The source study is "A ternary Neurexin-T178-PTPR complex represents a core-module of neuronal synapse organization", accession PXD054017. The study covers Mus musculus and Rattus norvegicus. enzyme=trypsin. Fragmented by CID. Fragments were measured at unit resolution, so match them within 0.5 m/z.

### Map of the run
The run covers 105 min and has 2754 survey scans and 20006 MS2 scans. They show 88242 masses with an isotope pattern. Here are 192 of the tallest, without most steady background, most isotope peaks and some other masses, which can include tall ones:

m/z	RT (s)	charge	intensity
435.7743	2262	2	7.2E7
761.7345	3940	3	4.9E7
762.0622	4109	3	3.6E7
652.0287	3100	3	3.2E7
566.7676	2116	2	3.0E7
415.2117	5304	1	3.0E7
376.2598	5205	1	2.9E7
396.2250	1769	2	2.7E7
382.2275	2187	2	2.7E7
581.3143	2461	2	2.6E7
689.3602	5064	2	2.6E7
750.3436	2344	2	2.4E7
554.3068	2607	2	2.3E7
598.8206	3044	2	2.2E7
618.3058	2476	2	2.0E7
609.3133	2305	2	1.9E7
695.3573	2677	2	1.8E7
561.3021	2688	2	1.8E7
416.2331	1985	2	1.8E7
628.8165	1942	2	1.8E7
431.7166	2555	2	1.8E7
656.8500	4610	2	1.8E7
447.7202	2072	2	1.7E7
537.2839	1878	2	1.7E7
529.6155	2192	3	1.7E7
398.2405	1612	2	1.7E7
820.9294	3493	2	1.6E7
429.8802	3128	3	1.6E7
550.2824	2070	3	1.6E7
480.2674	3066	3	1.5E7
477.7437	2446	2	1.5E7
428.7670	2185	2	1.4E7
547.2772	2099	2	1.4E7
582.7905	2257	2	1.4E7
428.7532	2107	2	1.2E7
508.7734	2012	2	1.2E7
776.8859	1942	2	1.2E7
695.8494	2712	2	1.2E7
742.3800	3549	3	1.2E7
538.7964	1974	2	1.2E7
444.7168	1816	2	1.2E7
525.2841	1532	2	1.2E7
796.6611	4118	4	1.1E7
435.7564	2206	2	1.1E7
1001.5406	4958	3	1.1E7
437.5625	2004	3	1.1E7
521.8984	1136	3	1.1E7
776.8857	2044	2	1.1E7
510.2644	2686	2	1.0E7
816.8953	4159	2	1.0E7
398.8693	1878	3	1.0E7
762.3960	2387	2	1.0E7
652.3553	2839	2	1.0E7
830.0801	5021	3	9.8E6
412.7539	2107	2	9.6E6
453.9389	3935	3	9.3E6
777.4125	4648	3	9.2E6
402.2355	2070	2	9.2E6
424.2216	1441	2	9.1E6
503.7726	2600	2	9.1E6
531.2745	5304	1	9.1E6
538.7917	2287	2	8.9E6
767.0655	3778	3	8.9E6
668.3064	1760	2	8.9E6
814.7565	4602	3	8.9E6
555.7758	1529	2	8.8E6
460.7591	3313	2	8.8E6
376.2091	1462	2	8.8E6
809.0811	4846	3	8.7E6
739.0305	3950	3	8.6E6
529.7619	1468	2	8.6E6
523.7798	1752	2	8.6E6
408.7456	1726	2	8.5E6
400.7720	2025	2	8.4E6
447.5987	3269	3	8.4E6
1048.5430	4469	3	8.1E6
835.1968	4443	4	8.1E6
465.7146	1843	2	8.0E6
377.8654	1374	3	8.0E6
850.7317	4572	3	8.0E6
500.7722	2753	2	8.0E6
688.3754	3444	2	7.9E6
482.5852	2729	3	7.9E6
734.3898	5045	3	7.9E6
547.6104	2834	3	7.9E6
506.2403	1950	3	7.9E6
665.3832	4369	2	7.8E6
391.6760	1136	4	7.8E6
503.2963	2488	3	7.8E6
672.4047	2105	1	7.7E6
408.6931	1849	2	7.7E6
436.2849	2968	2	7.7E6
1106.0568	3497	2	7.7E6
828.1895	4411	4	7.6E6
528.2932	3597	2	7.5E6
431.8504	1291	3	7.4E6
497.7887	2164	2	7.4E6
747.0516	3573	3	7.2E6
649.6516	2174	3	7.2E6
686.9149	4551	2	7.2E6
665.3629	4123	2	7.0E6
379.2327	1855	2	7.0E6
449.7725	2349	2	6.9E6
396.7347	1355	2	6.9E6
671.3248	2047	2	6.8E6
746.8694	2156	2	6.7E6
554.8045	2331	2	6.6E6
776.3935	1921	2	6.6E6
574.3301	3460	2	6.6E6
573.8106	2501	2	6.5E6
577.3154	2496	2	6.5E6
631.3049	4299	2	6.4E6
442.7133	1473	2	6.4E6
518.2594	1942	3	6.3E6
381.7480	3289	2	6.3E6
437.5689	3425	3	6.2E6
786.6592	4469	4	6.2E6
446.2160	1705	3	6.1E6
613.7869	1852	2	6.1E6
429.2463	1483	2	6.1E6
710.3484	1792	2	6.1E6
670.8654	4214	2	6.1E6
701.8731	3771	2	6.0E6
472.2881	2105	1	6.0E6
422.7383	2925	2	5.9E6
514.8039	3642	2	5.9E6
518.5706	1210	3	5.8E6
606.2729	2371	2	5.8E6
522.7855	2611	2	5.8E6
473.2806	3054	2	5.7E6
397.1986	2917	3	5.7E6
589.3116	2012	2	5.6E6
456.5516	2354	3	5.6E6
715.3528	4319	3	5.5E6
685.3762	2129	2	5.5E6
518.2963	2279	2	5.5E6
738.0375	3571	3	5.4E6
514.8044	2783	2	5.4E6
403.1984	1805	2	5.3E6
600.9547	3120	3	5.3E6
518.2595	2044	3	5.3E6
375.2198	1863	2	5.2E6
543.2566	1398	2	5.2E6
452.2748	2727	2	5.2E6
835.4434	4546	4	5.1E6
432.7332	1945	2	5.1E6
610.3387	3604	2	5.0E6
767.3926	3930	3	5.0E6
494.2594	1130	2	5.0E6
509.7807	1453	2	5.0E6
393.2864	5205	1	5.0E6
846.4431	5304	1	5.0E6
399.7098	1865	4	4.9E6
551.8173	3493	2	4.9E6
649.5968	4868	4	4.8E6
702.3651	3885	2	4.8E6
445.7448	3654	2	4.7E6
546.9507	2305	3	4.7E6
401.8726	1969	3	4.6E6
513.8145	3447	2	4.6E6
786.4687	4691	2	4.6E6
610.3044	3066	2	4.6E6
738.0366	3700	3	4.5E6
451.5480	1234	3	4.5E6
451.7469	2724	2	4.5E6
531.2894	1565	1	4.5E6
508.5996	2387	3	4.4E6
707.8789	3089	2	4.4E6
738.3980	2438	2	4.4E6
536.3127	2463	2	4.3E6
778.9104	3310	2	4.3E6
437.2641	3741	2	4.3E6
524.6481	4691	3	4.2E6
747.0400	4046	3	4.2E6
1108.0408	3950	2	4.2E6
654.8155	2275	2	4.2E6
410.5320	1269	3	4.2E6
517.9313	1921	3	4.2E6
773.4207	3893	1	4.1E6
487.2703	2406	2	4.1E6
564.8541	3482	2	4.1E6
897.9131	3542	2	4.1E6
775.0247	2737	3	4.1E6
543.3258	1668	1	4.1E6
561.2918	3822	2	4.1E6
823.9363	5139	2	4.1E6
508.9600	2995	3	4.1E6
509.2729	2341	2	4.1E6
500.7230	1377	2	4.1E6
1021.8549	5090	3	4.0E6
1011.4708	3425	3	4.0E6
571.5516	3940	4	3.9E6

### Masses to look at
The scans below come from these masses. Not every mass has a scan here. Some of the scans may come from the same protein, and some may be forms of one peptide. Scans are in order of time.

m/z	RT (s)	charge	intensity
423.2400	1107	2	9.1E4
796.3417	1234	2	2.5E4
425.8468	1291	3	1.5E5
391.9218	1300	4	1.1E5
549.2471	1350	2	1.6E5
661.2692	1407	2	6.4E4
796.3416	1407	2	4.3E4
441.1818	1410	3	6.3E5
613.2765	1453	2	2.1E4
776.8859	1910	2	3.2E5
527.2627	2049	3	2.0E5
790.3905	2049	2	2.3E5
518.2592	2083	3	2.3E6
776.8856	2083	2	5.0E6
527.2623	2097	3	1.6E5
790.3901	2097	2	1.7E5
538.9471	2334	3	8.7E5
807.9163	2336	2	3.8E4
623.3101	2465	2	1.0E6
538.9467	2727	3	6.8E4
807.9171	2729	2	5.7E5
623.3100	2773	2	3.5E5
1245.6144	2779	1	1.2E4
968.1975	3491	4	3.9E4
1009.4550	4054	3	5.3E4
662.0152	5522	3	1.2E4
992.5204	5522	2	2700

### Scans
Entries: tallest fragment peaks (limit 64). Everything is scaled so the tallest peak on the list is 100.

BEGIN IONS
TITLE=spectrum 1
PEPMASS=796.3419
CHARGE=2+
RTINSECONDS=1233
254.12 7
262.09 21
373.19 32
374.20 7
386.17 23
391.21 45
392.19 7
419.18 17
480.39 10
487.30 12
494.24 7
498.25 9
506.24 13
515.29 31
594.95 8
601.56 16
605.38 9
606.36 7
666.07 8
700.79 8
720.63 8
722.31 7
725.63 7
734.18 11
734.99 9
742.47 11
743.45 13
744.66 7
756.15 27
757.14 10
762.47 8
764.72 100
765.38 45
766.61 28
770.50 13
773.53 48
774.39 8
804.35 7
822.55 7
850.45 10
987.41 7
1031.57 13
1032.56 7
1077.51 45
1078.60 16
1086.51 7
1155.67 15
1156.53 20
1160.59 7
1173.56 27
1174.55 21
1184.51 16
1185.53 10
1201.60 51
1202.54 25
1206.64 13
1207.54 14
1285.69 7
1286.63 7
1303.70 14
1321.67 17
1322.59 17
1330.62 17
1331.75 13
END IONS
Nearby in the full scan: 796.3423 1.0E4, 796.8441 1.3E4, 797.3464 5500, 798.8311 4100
Labelled peaks: 262.09: y2 +SR; 391.21: y3 +E; 506.24: y4 +D; 605.38: y5 +V; 742.47: y6 +H; 1077.51: y9 +GS[Formyl]Y; 1206.64: y10 +E; 1321.67: y11 +D; 386.17: b3 +NRD; 515.29: b4 +E; 850.45: b7 +GS[Formyl]Y; 987.41: b8 +H; 494.24: b8 2+; 1086.51: b9 +V; 1201.60: b10 +D; 601.56: b10 2+; 1330.62: b11 +E; 373.19: y3-H2O; 594.95: y10-H2O 2+; 254.12: b2-NH3; 498.25: b4-NH3; 1184.51: b10-NH3; 487.30: a4; 1173.56: a10; 392.19: y3 iso1; 1078.60: y9 iso1; 1185.53: b10-NH3 iso1; 1202.54: b10 iso1; 1322.59: y11 iso1; 1331.75: b11 iso1
Proposed peptide: NRDEGS[Formyl]YHVDESR - moderate

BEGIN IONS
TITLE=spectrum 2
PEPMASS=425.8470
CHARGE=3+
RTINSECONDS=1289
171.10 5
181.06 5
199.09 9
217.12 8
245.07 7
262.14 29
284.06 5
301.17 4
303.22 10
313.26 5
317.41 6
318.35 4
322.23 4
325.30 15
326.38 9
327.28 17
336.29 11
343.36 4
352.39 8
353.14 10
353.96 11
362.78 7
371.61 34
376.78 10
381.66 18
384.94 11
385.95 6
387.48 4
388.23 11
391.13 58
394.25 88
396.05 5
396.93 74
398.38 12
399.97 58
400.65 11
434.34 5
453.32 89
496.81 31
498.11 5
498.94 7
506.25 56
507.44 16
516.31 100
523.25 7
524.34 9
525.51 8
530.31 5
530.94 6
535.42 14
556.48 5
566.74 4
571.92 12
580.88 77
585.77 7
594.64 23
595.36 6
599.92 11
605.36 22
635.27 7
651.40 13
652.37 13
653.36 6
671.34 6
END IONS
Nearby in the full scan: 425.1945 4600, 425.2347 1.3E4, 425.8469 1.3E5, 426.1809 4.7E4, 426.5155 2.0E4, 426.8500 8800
Labelled peaks: 262.14: y2 +SR; 391.13: y3 +E; 506.25: y4 +D; 605.36: y5 +V; 303.22: y5 2+; 371.61: y6 2+ +H; 453.32: y7 2+ +Y; 516.31: y9 2+ +GS[Dehydrated]; 580.88: y10 2+ +E; 245.07: b2 +DE; 671.34: b6; 336.29: b6 2+; 571.92: y10-H2O 2+; 353.14: b4-H2O; 327.28: b6-H2O 2+; 376.78: b7-H2O 2+; 217.12: a2; 507.44: y4 iso1
Proposed peptide: DEGS[Dehydrated]YHVDESR - very weak; alternatively DE[Dehydrated]GSYHVDESR - very weak; alternatively D[Dehydrated]EGSYHVDESR - very weak
The fragments leave the site open.

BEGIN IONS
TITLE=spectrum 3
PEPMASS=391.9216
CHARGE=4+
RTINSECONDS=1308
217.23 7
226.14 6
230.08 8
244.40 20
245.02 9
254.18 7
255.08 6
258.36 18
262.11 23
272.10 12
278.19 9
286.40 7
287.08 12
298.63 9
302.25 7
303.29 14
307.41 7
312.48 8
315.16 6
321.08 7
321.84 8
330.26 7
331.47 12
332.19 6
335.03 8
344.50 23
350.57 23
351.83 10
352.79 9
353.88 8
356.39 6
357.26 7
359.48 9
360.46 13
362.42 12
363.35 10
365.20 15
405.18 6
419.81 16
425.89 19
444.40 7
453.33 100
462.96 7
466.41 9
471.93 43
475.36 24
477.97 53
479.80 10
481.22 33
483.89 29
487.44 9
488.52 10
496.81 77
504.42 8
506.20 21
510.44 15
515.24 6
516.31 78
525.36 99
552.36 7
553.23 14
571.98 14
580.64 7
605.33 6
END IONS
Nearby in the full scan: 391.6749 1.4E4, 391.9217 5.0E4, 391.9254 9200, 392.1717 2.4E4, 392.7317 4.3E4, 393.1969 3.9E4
Labelled peaks: 262.11: y2 +SR; 506.20: y4 +DE; 605.33: y5 +V; 453.33: y7 2+ +YH; 496.81: y8 2+ +S; 525.36: y9 2+ +G; 272.10: b2 +N[Deamidated]R; 516.31: b4 +DE
Proposed peptide: N[Deamidated]RDEGSYHVDESR - moderate; alternatively NR[Deamidated]DEGSYHVDESR - very weak
The fragments leave the site open.

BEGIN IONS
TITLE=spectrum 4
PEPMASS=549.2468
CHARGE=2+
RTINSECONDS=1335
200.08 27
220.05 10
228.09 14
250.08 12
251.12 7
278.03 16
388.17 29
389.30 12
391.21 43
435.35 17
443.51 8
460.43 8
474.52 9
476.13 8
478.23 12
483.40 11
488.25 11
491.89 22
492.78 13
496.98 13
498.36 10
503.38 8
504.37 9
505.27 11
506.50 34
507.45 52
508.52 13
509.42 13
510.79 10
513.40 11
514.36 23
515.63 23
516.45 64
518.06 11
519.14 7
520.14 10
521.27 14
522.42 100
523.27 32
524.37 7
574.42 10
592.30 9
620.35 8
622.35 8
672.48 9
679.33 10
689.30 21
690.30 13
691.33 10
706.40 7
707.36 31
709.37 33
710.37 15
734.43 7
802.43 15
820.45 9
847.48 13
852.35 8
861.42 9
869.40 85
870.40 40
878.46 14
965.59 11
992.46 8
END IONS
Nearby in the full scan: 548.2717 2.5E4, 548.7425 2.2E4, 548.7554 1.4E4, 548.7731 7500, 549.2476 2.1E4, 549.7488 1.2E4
Labelled peaks: 220.05: y2 +SN; 506.50: y5 +SAQ; 620.35: y6 +N; 707.36: y7 +S; 820.45: y8 +I; 278.03: b2 +NY; 391.21: b3 +I; 478.23: b4 +S; 592.30: b5 +N; 679.33: b6 +S; 878.46: b8 +AQ; 488.25: y5-H2O; 689.30: y7-H2O; 802.43: y8-H2O; 460.43: b4-H2O; 861.42: b8-NH3; 250.08: a2
Proposed peptide: NYISNSAQSN - very strong

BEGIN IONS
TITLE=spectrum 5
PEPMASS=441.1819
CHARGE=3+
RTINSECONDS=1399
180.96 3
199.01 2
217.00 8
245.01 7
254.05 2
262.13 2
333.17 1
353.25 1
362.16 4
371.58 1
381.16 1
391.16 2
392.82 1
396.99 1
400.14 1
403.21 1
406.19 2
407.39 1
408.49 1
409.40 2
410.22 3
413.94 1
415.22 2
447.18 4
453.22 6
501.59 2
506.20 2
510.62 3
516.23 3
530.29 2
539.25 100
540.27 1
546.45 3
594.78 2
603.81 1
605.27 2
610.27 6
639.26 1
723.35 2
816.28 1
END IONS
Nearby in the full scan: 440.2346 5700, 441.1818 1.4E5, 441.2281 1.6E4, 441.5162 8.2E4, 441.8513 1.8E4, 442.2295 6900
Labelled peaks: 506.20: y4; 453.22: y7 2+ +YHV; 510.62: y8 2+ +S[Formyl]; 539.25: y9 2+ +G; 245.01: b2 +DE; 217.00: a2
Proposed peptide: DEGS[Formyl]YHVDESR - strong

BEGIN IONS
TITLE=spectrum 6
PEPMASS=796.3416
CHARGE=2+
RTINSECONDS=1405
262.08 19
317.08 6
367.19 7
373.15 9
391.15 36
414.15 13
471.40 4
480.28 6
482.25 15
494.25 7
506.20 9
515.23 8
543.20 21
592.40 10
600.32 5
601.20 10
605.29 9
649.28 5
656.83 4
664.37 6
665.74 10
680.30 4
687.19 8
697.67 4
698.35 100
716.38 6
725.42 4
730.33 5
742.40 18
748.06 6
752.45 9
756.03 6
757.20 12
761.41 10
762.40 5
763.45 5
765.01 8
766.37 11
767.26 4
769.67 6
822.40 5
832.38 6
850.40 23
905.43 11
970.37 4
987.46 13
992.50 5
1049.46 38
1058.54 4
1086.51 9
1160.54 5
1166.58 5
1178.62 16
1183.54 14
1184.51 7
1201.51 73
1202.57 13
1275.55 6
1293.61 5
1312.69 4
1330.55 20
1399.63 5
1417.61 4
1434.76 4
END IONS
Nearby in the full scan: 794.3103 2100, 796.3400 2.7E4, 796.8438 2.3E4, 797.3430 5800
Labelled peaks: 262.08: y2 +SR; 391.15: y3 +E; 506.20: y4 +D; 605.29: y5 +V; 742.40: y6 +H; 905.43: y7 +Y; 992.50: y8 +S; 1049.46: y9 +G; 1178.62: y10 +E; 1293.61: y11 +D; 414.15: b3 +[Formyl]-NRD; 543.20: b4 +E; 600.32: b5 +G; 687.19: b6 +S; 850.40: b7 +Y; 987.46: b8 +H; 494.25: b8 2+; 1086.51: b9 +V; 1201.51: b10 +D; 601.20: b10 2+; 1330.55: b11 +E; 665.74: b11 2+; 1417.61: b12 +S; 373.15: y3-H2O; 1160.54: y10-H2O; 1275.55: y11-H2O; 832.38: b7-H2O; 970.37: b8-NH3; 1183.54: b10-H2O; 1399.63: b12-H2O; 515.23: a4; 822.40: a7; 1058.54: a9; 1202.57: b10 iso1
Proposed peptide: [Formyl]-NRDEGSYHVDESR - moderate

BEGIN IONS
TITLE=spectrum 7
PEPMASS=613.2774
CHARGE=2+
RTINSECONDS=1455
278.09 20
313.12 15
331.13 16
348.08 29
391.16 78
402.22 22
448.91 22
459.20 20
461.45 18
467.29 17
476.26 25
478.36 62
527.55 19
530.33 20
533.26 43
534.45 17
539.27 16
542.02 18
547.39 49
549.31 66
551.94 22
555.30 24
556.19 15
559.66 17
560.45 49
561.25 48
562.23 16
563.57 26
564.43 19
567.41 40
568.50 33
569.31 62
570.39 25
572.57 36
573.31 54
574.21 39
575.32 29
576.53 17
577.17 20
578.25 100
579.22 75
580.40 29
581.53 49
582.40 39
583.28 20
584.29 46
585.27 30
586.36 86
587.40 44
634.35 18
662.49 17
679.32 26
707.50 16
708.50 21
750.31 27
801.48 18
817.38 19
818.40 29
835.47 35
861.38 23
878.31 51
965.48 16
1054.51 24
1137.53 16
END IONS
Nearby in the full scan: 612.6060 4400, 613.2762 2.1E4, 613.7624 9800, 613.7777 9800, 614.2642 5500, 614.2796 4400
Relative to scan 4, the neutral mass is about 128.06 Da heavier. Shared peaks include scan 4's b2, b3, b4, b6 and b8. Moved by the same mass: that scan's y2 to 348.08 (y4 here), y5 to 634.35 (y7 here), y7 to 835.47 (y9 here).
Labelled peaks: 348.08: y4; 476.26: y5 +Q; 547.39: y6 +A; 634.35: y7 +S; 835.47: y9 +SN; 278.09: b2 +NY; 391.16: b3 +I; 478.36: b4 +S; 679.32: b6 +NS; 750.31: b7 +A; 878.31: b8 +Q; 965.48: b9 +S; 331.13: y4-NH3; 459.20: y5-NH3; 530.33: y6-NH3; 817.38: y9-H2O; 818.40: y9-NH3; 861.38: b8-NH3
Proposed peptide: NYISNSAQSNGA - very strong

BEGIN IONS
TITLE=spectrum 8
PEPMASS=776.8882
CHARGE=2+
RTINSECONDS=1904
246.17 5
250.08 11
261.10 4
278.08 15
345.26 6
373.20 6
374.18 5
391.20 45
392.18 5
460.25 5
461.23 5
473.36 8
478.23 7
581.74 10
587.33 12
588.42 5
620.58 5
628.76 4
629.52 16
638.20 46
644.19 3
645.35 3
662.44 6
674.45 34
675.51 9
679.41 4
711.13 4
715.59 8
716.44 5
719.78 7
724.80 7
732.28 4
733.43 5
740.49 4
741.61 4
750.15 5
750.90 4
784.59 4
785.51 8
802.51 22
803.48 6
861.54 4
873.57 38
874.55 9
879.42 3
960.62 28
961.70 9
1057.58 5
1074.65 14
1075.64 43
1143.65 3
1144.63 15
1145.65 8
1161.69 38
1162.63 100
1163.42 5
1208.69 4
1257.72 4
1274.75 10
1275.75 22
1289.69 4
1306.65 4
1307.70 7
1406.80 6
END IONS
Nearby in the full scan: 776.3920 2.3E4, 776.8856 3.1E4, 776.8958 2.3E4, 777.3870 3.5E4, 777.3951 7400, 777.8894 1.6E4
Against scan 7, this peptide measures about 327.22 Da heavier. Shared peaks include scan 7's b2, b3 and b4. Shifted by that mass: that scan's y9 to 1162.63 (y12 here).
Labelled peaks: 246.17: y2 +VK; 345.26: y3 +V; 473.36: y5 +GA; 587.33: y6 +N; 674.45: y7 +S; 802.51: y8 +Q; 873.57: y9 +A; 960.62: y10 +S; 1075.64: y11 +N[Deamidated]; 1162.63: y12 +S; 581.74: y12 2+; 1275.75: y13 +I; 638.20: y13 2+; 278.08: b2 +NY; 391.20: b3 +I; 478.23: b4 +S; 879.42: b8; 1208.69: b12; 1307.70: b13 +V; 1406.80: b14 +V; 784.59: y8-H2O; 785.51: y8-NH3; 1057.58: y11-H2O; 1144.63: y12-H2O; 1257.72: y13-H2O; 629.52: y13-H2O 2+; 261.10: b2-NH3; 373.20: b3-H2O; 460.25: b4-H2O; 461.23: b4-NH3; 662.44: b6-H2O; 733.43: b7-H2O; 861.54: b8-H2O; 1289.69: b13-H2O; 250.08: a2; 392.18: b3 iso1; 588.42: y6 iso1; 675.51: y7 iso1; 803.48: y8 iso1; 874.55: y9 iso1; 961.70: y10 iso1
Proposed peptide: NYISN[Deamidated]SAQSNGAVVK - weak; alternatively NYISNSAQ[Deamidated]SNGAVVK - very weak; alternatively NYISNSAQSN[Deamidated]GAVVK - very weak
The fragments leave the site open.

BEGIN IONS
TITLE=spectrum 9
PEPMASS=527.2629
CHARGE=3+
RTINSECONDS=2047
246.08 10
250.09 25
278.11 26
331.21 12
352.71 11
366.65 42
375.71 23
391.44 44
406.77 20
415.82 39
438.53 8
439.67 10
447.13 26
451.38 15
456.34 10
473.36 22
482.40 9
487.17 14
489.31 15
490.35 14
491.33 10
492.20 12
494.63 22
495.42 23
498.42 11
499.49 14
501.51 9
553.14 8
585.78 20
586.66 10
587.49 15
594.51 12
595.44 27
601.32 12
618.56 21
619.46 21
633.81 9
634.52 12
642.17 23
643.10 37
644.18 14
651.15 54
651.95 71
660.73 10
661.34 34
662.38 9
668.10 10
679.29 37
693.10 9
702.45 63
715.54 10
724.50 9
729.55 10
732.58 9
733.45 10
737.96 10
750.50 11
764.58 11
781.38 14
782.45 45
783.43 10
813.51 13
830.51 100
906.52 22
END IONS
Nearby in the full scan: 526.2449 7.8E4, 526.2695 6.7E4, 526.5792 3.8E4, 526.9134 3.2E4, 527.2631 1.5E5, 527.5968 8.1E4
Compared with scan 7, this peptide measures about 354.23 Da heavier. Shared peaks include that scan's b2 and b6. Moved by the same mass: that scan's y4 to 702.45 (y7 here), y5 to 830.51 (y8 here).
Labelled peaks: 473.36: y5; 587.49: y6 +N; 702.45: y7 +S[Formyl]; 830.51: y8 +Q; 415.82: y8 2+; 451.38: y9 2+ +A; 595.44: y12 2+ +SNS; 651.95: y13 2+ +I; 733.45: y14 2+ +Y; 278.11: b2 +NY; 679.29: b6; 375.71: b7 2+ +A; 439.67: b8 2+ +Q; 618.56: b12 2+; 668.10: b13 2+ +V; 456.34: y5-NH3; 661.34: b6-H2O; 366.65: b7-H2O 2+; 662.38: b6-H2O iso1
Proposed peptide: NYISNSAQS[Formyl]NGAVVK - strong

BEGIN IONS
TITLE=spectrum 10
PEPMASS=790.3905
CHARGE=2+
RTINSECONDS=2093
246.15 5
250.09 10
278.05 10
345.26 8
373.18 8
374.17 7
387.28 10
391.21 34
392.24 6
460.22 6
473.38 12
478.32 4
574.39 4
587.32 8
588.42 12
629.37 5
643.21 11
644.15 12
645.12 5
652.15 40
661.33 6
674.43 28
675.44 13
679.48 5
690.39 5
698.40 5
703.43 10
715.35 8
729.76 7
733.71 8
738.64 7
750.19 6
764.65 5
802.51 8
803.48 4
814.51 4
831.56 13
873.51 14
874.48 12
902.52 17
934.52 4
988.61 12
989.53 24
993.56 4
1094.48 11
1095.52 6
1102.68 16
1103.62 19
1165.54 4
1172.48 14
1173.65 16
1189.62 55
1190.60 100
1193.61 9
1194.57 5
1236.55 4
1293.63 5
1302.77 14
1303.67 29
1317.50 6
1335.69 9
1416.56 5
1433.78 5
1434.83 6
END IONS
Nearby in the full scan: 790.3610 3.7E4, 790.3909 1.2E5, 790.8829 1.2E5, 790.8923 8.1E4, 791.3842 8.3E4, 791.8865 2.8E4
The same neutral mass as scan 9, at another charge. A modification may sit on another residue here, which would move the fragments between the two sites. Shared peaks include that scan's b2, y5, y6 and y13 2+.
Labelled peaks: 246.15: y2 +VK; 345.26: y3 +V; 473.38: y5 +GA; 587.32: y6 +N; 674.43: y7 +S; 802.51: y8 +Q; 873.51: y9 +A; 988.61: y10 +S[Formyl]; 1102.68: y11 +N; 1189.62: y12 +S; 1302.77: y13 +I; 652.15: y13 2+; 278.05: b2 +NY; 391.21: b3 +I; 478.32: b4 +S; 993.56: b9; 1433.78: b14; 373.18: b3-H2O; 460.22: b4-H2O; 574.39: b5-H2O; 690.39: b6-NH3; 250.09: a2; 679.48: a6; 392.24: b3 iso1; 675.44: y7 iso1; 803.48: y8 iso1
Proposed peptide: NYISNS[Formyl]AQSNGAVVK - strong

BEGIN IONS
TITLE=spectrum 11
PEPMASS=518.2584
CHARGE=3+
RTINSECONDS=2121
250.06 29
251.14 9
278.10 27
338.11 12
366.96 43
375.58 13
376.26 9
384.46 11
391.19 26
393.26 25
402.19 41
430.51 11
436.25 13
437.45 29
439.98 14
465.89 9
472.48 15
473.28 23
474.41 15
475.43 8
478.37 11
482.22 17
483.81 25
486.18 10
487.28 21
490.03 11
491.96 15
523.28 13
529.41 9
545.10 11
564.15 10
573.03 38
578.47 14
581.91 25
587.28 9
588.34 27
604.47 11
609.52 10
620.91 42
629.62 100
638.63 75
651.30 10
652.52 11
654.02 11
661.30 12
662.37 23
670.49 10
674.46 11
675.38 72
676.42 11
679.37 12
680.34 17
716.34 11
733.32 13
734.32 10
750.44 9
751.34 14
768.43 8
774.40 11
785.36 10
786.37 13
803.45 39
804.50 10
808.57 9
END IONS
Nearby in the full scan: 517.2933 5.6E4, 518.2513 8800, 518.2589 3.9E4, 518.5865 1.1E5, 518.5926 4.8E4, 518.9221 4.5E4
Relative to scan 10, this peptide measures about 27.01 Da lighter. The peaks in common include scan 10's b2, b3 and y5. Shifted by that mass, divided by the ion's charge: scan 10's y13 2+ to 638.63.
Labelled peaks: 473.28: y5; 588.34: y6 +N[Deamidated]; 675.38: y7 +S; 338.11: y7 2+; 803.45: y8 +Q; 402.19: y8 2+; 581.91: y12 2+; 638.63: y13 2+ +I; 278.10: b2 +NY; 391.19: b3 +I; 679.37: b6 +SNS; 750.44: b7 +A; 661.30: b6-H2O; 366.96: b7-H2O 2+; 676.42: y7 iso1; 804.50: y8 iso1
Proposed peptide: NYISNSAQSN[Deamidated]GAVVK - very strong

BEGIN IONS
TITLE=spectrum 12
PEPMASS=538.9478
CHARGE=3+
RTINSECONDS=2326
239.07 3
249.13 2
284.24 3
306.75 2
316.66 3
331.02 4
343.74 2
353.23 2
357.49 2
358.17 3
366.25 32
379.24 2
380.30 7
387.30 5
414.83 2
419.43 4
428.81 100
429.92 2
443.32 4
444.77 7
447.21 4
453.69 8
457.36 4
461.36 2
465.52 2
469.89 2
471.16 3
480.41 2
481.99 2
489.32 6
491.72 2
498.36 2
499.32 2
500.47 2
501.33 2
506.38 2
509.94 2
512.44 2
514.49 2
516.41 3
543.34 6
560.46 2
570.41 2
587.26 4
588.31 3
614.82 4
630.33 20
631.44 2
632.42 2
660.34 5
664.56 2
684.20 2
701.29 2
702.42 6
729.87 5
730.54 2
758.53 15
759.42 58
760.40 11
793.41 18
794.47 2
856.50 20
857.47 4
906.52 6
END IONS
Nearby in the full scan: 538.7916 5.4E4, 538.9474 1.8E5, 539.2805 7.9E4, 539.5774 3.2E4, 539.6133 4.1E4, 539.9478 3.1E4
Labelled peaks: 387.30: y3 +VIR; 516.41: y4 +E; 702.42: y6 +S[Formyl]A; 729.87: y13 2+; 758.53: y14 2+ +G; 457.36: b9 2+; 353.23: b4-NH3; 428.81: y8 2+ or b8 2+; 759.42: y7 or b7; 856.50: y8 or b8
Proposed peptide: VGGREPYPGS[Formyl]AEVIR - strong

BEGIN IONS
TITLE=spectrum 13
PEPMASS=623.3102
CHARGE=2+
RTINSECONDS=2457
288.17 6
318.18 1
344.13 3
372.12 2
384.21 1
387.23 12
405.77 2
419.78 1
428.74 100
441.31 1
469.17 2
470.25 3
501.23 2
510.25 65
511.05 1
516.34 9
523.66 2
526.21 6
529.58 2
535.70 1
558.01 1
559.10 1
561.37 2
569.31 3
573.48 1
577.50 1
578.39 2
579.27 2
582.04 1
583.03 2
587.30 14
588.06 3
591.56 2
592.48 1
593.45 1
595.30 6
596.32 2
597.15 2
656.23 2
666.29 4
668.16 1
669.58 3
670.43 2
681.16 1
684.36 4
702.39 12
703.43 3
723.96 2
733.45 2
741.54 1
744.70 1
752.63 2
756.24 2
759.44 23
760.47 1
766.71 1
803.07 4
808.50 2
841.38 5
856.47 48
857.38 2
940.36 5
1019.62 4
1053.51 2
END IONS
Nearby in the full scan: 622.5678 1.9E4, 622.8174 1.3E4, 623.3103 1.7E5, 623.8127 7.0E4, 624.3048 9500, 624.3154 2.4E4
Compared with scan 12, the neutral mass is about 369.22 Da lighter. Recurring here: that scan's y3, y4 and y6.
Labelled peaks: 288.17: y2 +IR; 387.23: y3 +V; 516.34: y4 +E; 587.30: y5 +A; 702.39: y6 +S[Formyl]; 759.44: y7 +G; 856.47: y8 +P; 428.74: y8 2+; 1019.62: y9 +Y; 510.25: y9 2+; 569.31: y5-H2O; 684.36: y6-H2O; 469.17: b4-H2O; 470.25: b4-NH3; 526.21: b5-H2O; 841.38: b8-H2O; 940.36: b9-H2O; 1053.51: b10-H2O; 703.43: y6 iso1; 760.47: y7 iso1; 857.38: y8 iso1
Proposed peptide: EPYPGS[Formyl]AEVIR - strong

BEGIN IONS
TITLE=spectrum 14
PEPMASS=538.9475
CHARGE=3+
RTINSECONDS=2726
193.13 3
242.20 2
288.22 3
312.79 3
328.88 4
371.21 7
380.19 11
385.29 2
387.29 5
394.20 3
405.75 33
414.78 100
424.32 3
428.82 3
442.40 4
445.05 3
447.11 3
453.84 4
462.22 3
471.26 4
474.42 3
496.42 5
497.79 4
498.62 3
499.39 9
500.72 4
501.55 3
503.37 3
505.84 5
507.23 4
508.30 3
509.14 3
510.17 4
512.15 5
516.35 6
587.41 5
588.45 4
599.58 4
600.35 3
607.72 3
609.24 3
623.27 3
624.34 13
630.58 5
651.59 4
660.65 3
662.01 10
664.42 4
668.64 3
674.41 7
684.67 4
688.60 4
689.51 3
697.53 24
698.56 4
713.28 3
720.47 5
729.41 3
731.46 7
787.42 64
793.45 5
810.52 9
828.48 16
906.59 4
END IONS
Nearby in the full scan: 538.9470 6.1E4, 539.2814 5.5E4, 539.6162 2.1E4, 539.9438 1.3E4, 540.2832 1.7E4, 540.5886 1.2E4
Compared with scan 13, the neutral mass is about 369.21 Da heavier. Shared peaks include scan 13's y2, y3, y4 and y5.
Labelled peaks: 288.22: y2 +IR; 387.29: y3 +V; 516.35: y4 +E; 587.41: y5 +A; 674.41: y6 +S; 731.46: y7 +G; 828.48: y8 +P; 414.78: y8 2+; 242.20: b3 +[Formyl]-VGG; 624.34: b6 +REP; 787.42: b7 +Y; 394.20: b7 2+; 810.52: y8-H2O; 405.75: y8-H2O 2+; 380.19: b4-H2O; 499.39: y4-NH3 or a5
Proposed peptide: [Formyl]-VGGREPYPGSAEVIR - strong

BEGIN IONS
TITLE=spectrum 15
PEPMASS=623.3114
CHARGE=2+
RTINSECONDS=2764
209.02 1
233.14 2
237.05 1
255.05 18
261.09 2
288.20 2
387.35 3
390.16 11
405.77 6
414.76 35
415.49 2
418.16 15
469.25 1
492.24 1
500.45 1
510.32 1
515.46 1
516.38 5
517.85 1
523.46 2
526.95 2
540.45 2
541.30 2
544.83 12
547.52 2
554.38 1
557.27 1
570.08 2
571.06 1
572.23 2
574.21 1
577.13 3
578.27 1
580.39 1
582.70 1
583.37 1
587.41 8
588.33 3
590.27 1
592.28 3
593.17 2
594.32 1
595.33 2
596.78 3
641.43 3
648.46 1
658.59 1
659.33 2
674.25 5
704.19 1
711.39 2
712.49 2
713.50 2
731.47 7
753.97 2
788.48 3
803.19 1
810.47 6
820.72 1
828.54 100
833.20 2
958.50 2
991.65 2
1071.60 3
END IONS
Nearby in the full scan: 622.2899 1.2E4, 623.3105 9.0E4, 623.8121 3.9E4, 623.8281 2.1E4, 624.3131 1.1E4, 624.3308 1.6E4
Same precursor as scan 13, but 5 min later. A modification may sit on another residue here, which would move the fragments between the two sites. Shared peaks include scan 13's y3, y4 and y5.
Labelled peaks: 387.35: y3 +VIR; 516.38: y4 +E; 587.41: y5 +A; 731.47: y7 +GS; 828.54: y8 +P; 414.76: y8 2+; 544.83: y10 2+ +PY; 255.05: b2 +[Formyl]-EP; 418.16: b3 +Y; 572.23: b5 +PG; 810.47: y8-H2O; 405.77: y8-H2O 2+; 641.43: b6-H2O; 390.16: a3; 588.33: y5 iso1
Proposed peptide: [Formyl]-EPYPGSAEVIR - strong

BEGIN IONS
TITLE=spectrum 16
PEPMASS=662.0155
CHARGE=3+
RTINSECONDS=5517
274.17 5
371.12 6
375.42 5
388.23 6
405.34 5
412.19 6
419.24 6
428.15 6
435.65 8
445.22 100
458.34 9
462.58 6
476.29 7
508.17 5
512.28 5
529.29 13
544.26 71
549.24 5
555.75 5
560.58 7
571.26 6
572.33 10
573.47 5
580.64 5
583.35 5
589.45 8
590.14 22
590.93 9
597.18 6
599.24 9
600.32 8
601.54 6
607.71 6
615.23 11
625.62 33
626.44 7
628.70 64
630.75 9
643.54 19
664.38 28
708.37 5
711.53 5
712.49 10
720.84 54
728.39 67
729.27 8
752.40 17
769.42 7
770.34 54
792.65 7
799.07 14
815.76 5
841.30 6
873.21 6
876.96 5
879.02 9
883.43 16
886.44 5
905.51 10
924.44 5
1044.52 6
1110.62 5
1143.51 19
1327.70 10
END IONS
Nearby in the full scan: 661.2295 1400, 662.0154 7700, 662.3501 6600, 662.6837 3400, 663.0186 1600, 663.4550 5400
Labelled peaks: 274.17: y2 +VR; 388.23: y3 +N; 445.22: y4 +G; 544.26: y5 +V; 571.26: y11 2+; 886.44: y17 2+; 458.34: b4; 529.29: b5 +A; 1143.51: b11; 1327.70: b13 +IA; 664.38: b13 2+; 720.84: b14 2+ +I; 770.34: b15 2+ +V; 799.07: b16 2+ +G; 905.51: b18 2+ +NV; 371.12: y3-NH3; 428.15: y4-NH3; 512.28: b5-NH3; 583.35: b6-NH3; 572.33: b11 2+ or a6; 628.70: y12 2+ or b12 2+; 728.39: y7 or y14 2+
Proposed peptide: VLNMAAENDANIAIVGNVR - very strong

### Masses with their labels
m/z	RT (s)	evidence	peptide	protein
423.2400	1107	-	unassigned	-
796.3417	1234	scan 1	NRDEGS[Formyl]YHVDESR (uncertain)	Nrxn1, if the peptide is right
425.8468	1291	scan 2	DEGS[Dehydrated]YHVDESR (only a guess)	Nrxn1, if the peptide is right
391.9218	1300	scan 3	N[Deamidated]RDEGSYHVDESR (site uncertain)	Nrxn1
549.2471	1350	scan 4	NYISNSAQSN	Nrxn1 (or a close relative)
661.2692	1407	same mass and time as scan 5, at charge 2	DEGS[Formyl]YHVDESR	Nrxn1
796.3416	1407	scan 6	[Formyl]-NRDEGSYHVDESR (uncertain)	Nrxn1, if the peptide is right
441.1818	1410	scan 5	DEGS[Formyl]YHVDESR	Nrxn1
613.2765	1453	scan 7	NYISNSAQSNGA	Nrxn1 (or a close relative)
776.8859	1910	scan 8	NYISN[Deamidated]SAQSNGAVVK (site uncertain)	Nrxn1 (or a close relative)
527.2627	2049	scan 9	NYISNSAQS[Formyl]NGAVVK	Nrxn1 (or a close relative)
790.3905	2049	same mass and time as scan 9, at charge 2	NYISNSAQS[Formyl]NGAVVK	Nrxn1 (or a close relative)
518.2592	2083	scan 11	NYISNSAQSN[Deamidated]GAVVK	Nrxn1 (or a close relative)
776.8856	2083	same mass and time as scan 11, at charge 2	NYISNSAQSN[Deamidated]GAVVK	Nrxn1 (or a close relative)
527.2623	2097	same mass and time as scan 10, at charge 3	NYISNS[Formyl]AQSNGAVVK	Nrxn1 (or a close relative)
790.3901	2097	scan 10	NYISNS[Formyl]AQSNGAVVK	Nrxn1 (or a close relative)
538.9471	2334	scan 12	VGGREPYPGS[Formyl]AEVIR	Nrxn1
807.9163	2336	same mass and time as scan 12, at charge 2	VGGREPYPGS[Formyl]AEVIR	Nrxn1
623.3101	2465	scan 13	EPYPGS[Formyl]AEVIR	Nrxn1
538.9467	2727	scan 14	[Formyl]-VGGREPYPGSAEVIR	Nrxn1
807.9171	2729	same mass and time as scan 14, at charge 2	[Formyl]-VGGREPYPGSAEVIR	Nrxn1
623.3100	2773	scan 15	[Formyl]-EPYPGSAEVIR	Nrxn1
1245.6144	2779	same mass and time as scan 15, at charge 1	[Formyl]-EPYPGSAEVIR	Nrxn1
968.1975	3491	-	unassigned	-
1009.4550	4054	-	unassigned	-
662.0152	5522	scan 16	VLNMAAENDANIAIVGNVR	Nrxn1
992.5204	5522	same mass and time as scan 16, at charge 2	VLNMAAENDANIAIVGNVR	Nrxn1

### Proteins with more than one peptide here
- Scans 3, 4, 5, 7, 8, 9, 10, 11, 12, 13, 14, 15 and 16: 8 peptides of Neurexin-1 (Nrxn1, Q9CS84). These scans cover residues 1314-1332, 1418-1432 and 1464-1491 of its 1514 residues. 3 of the peptides could also come from a close relative. Scans 1, 2 and 6 may belong here too.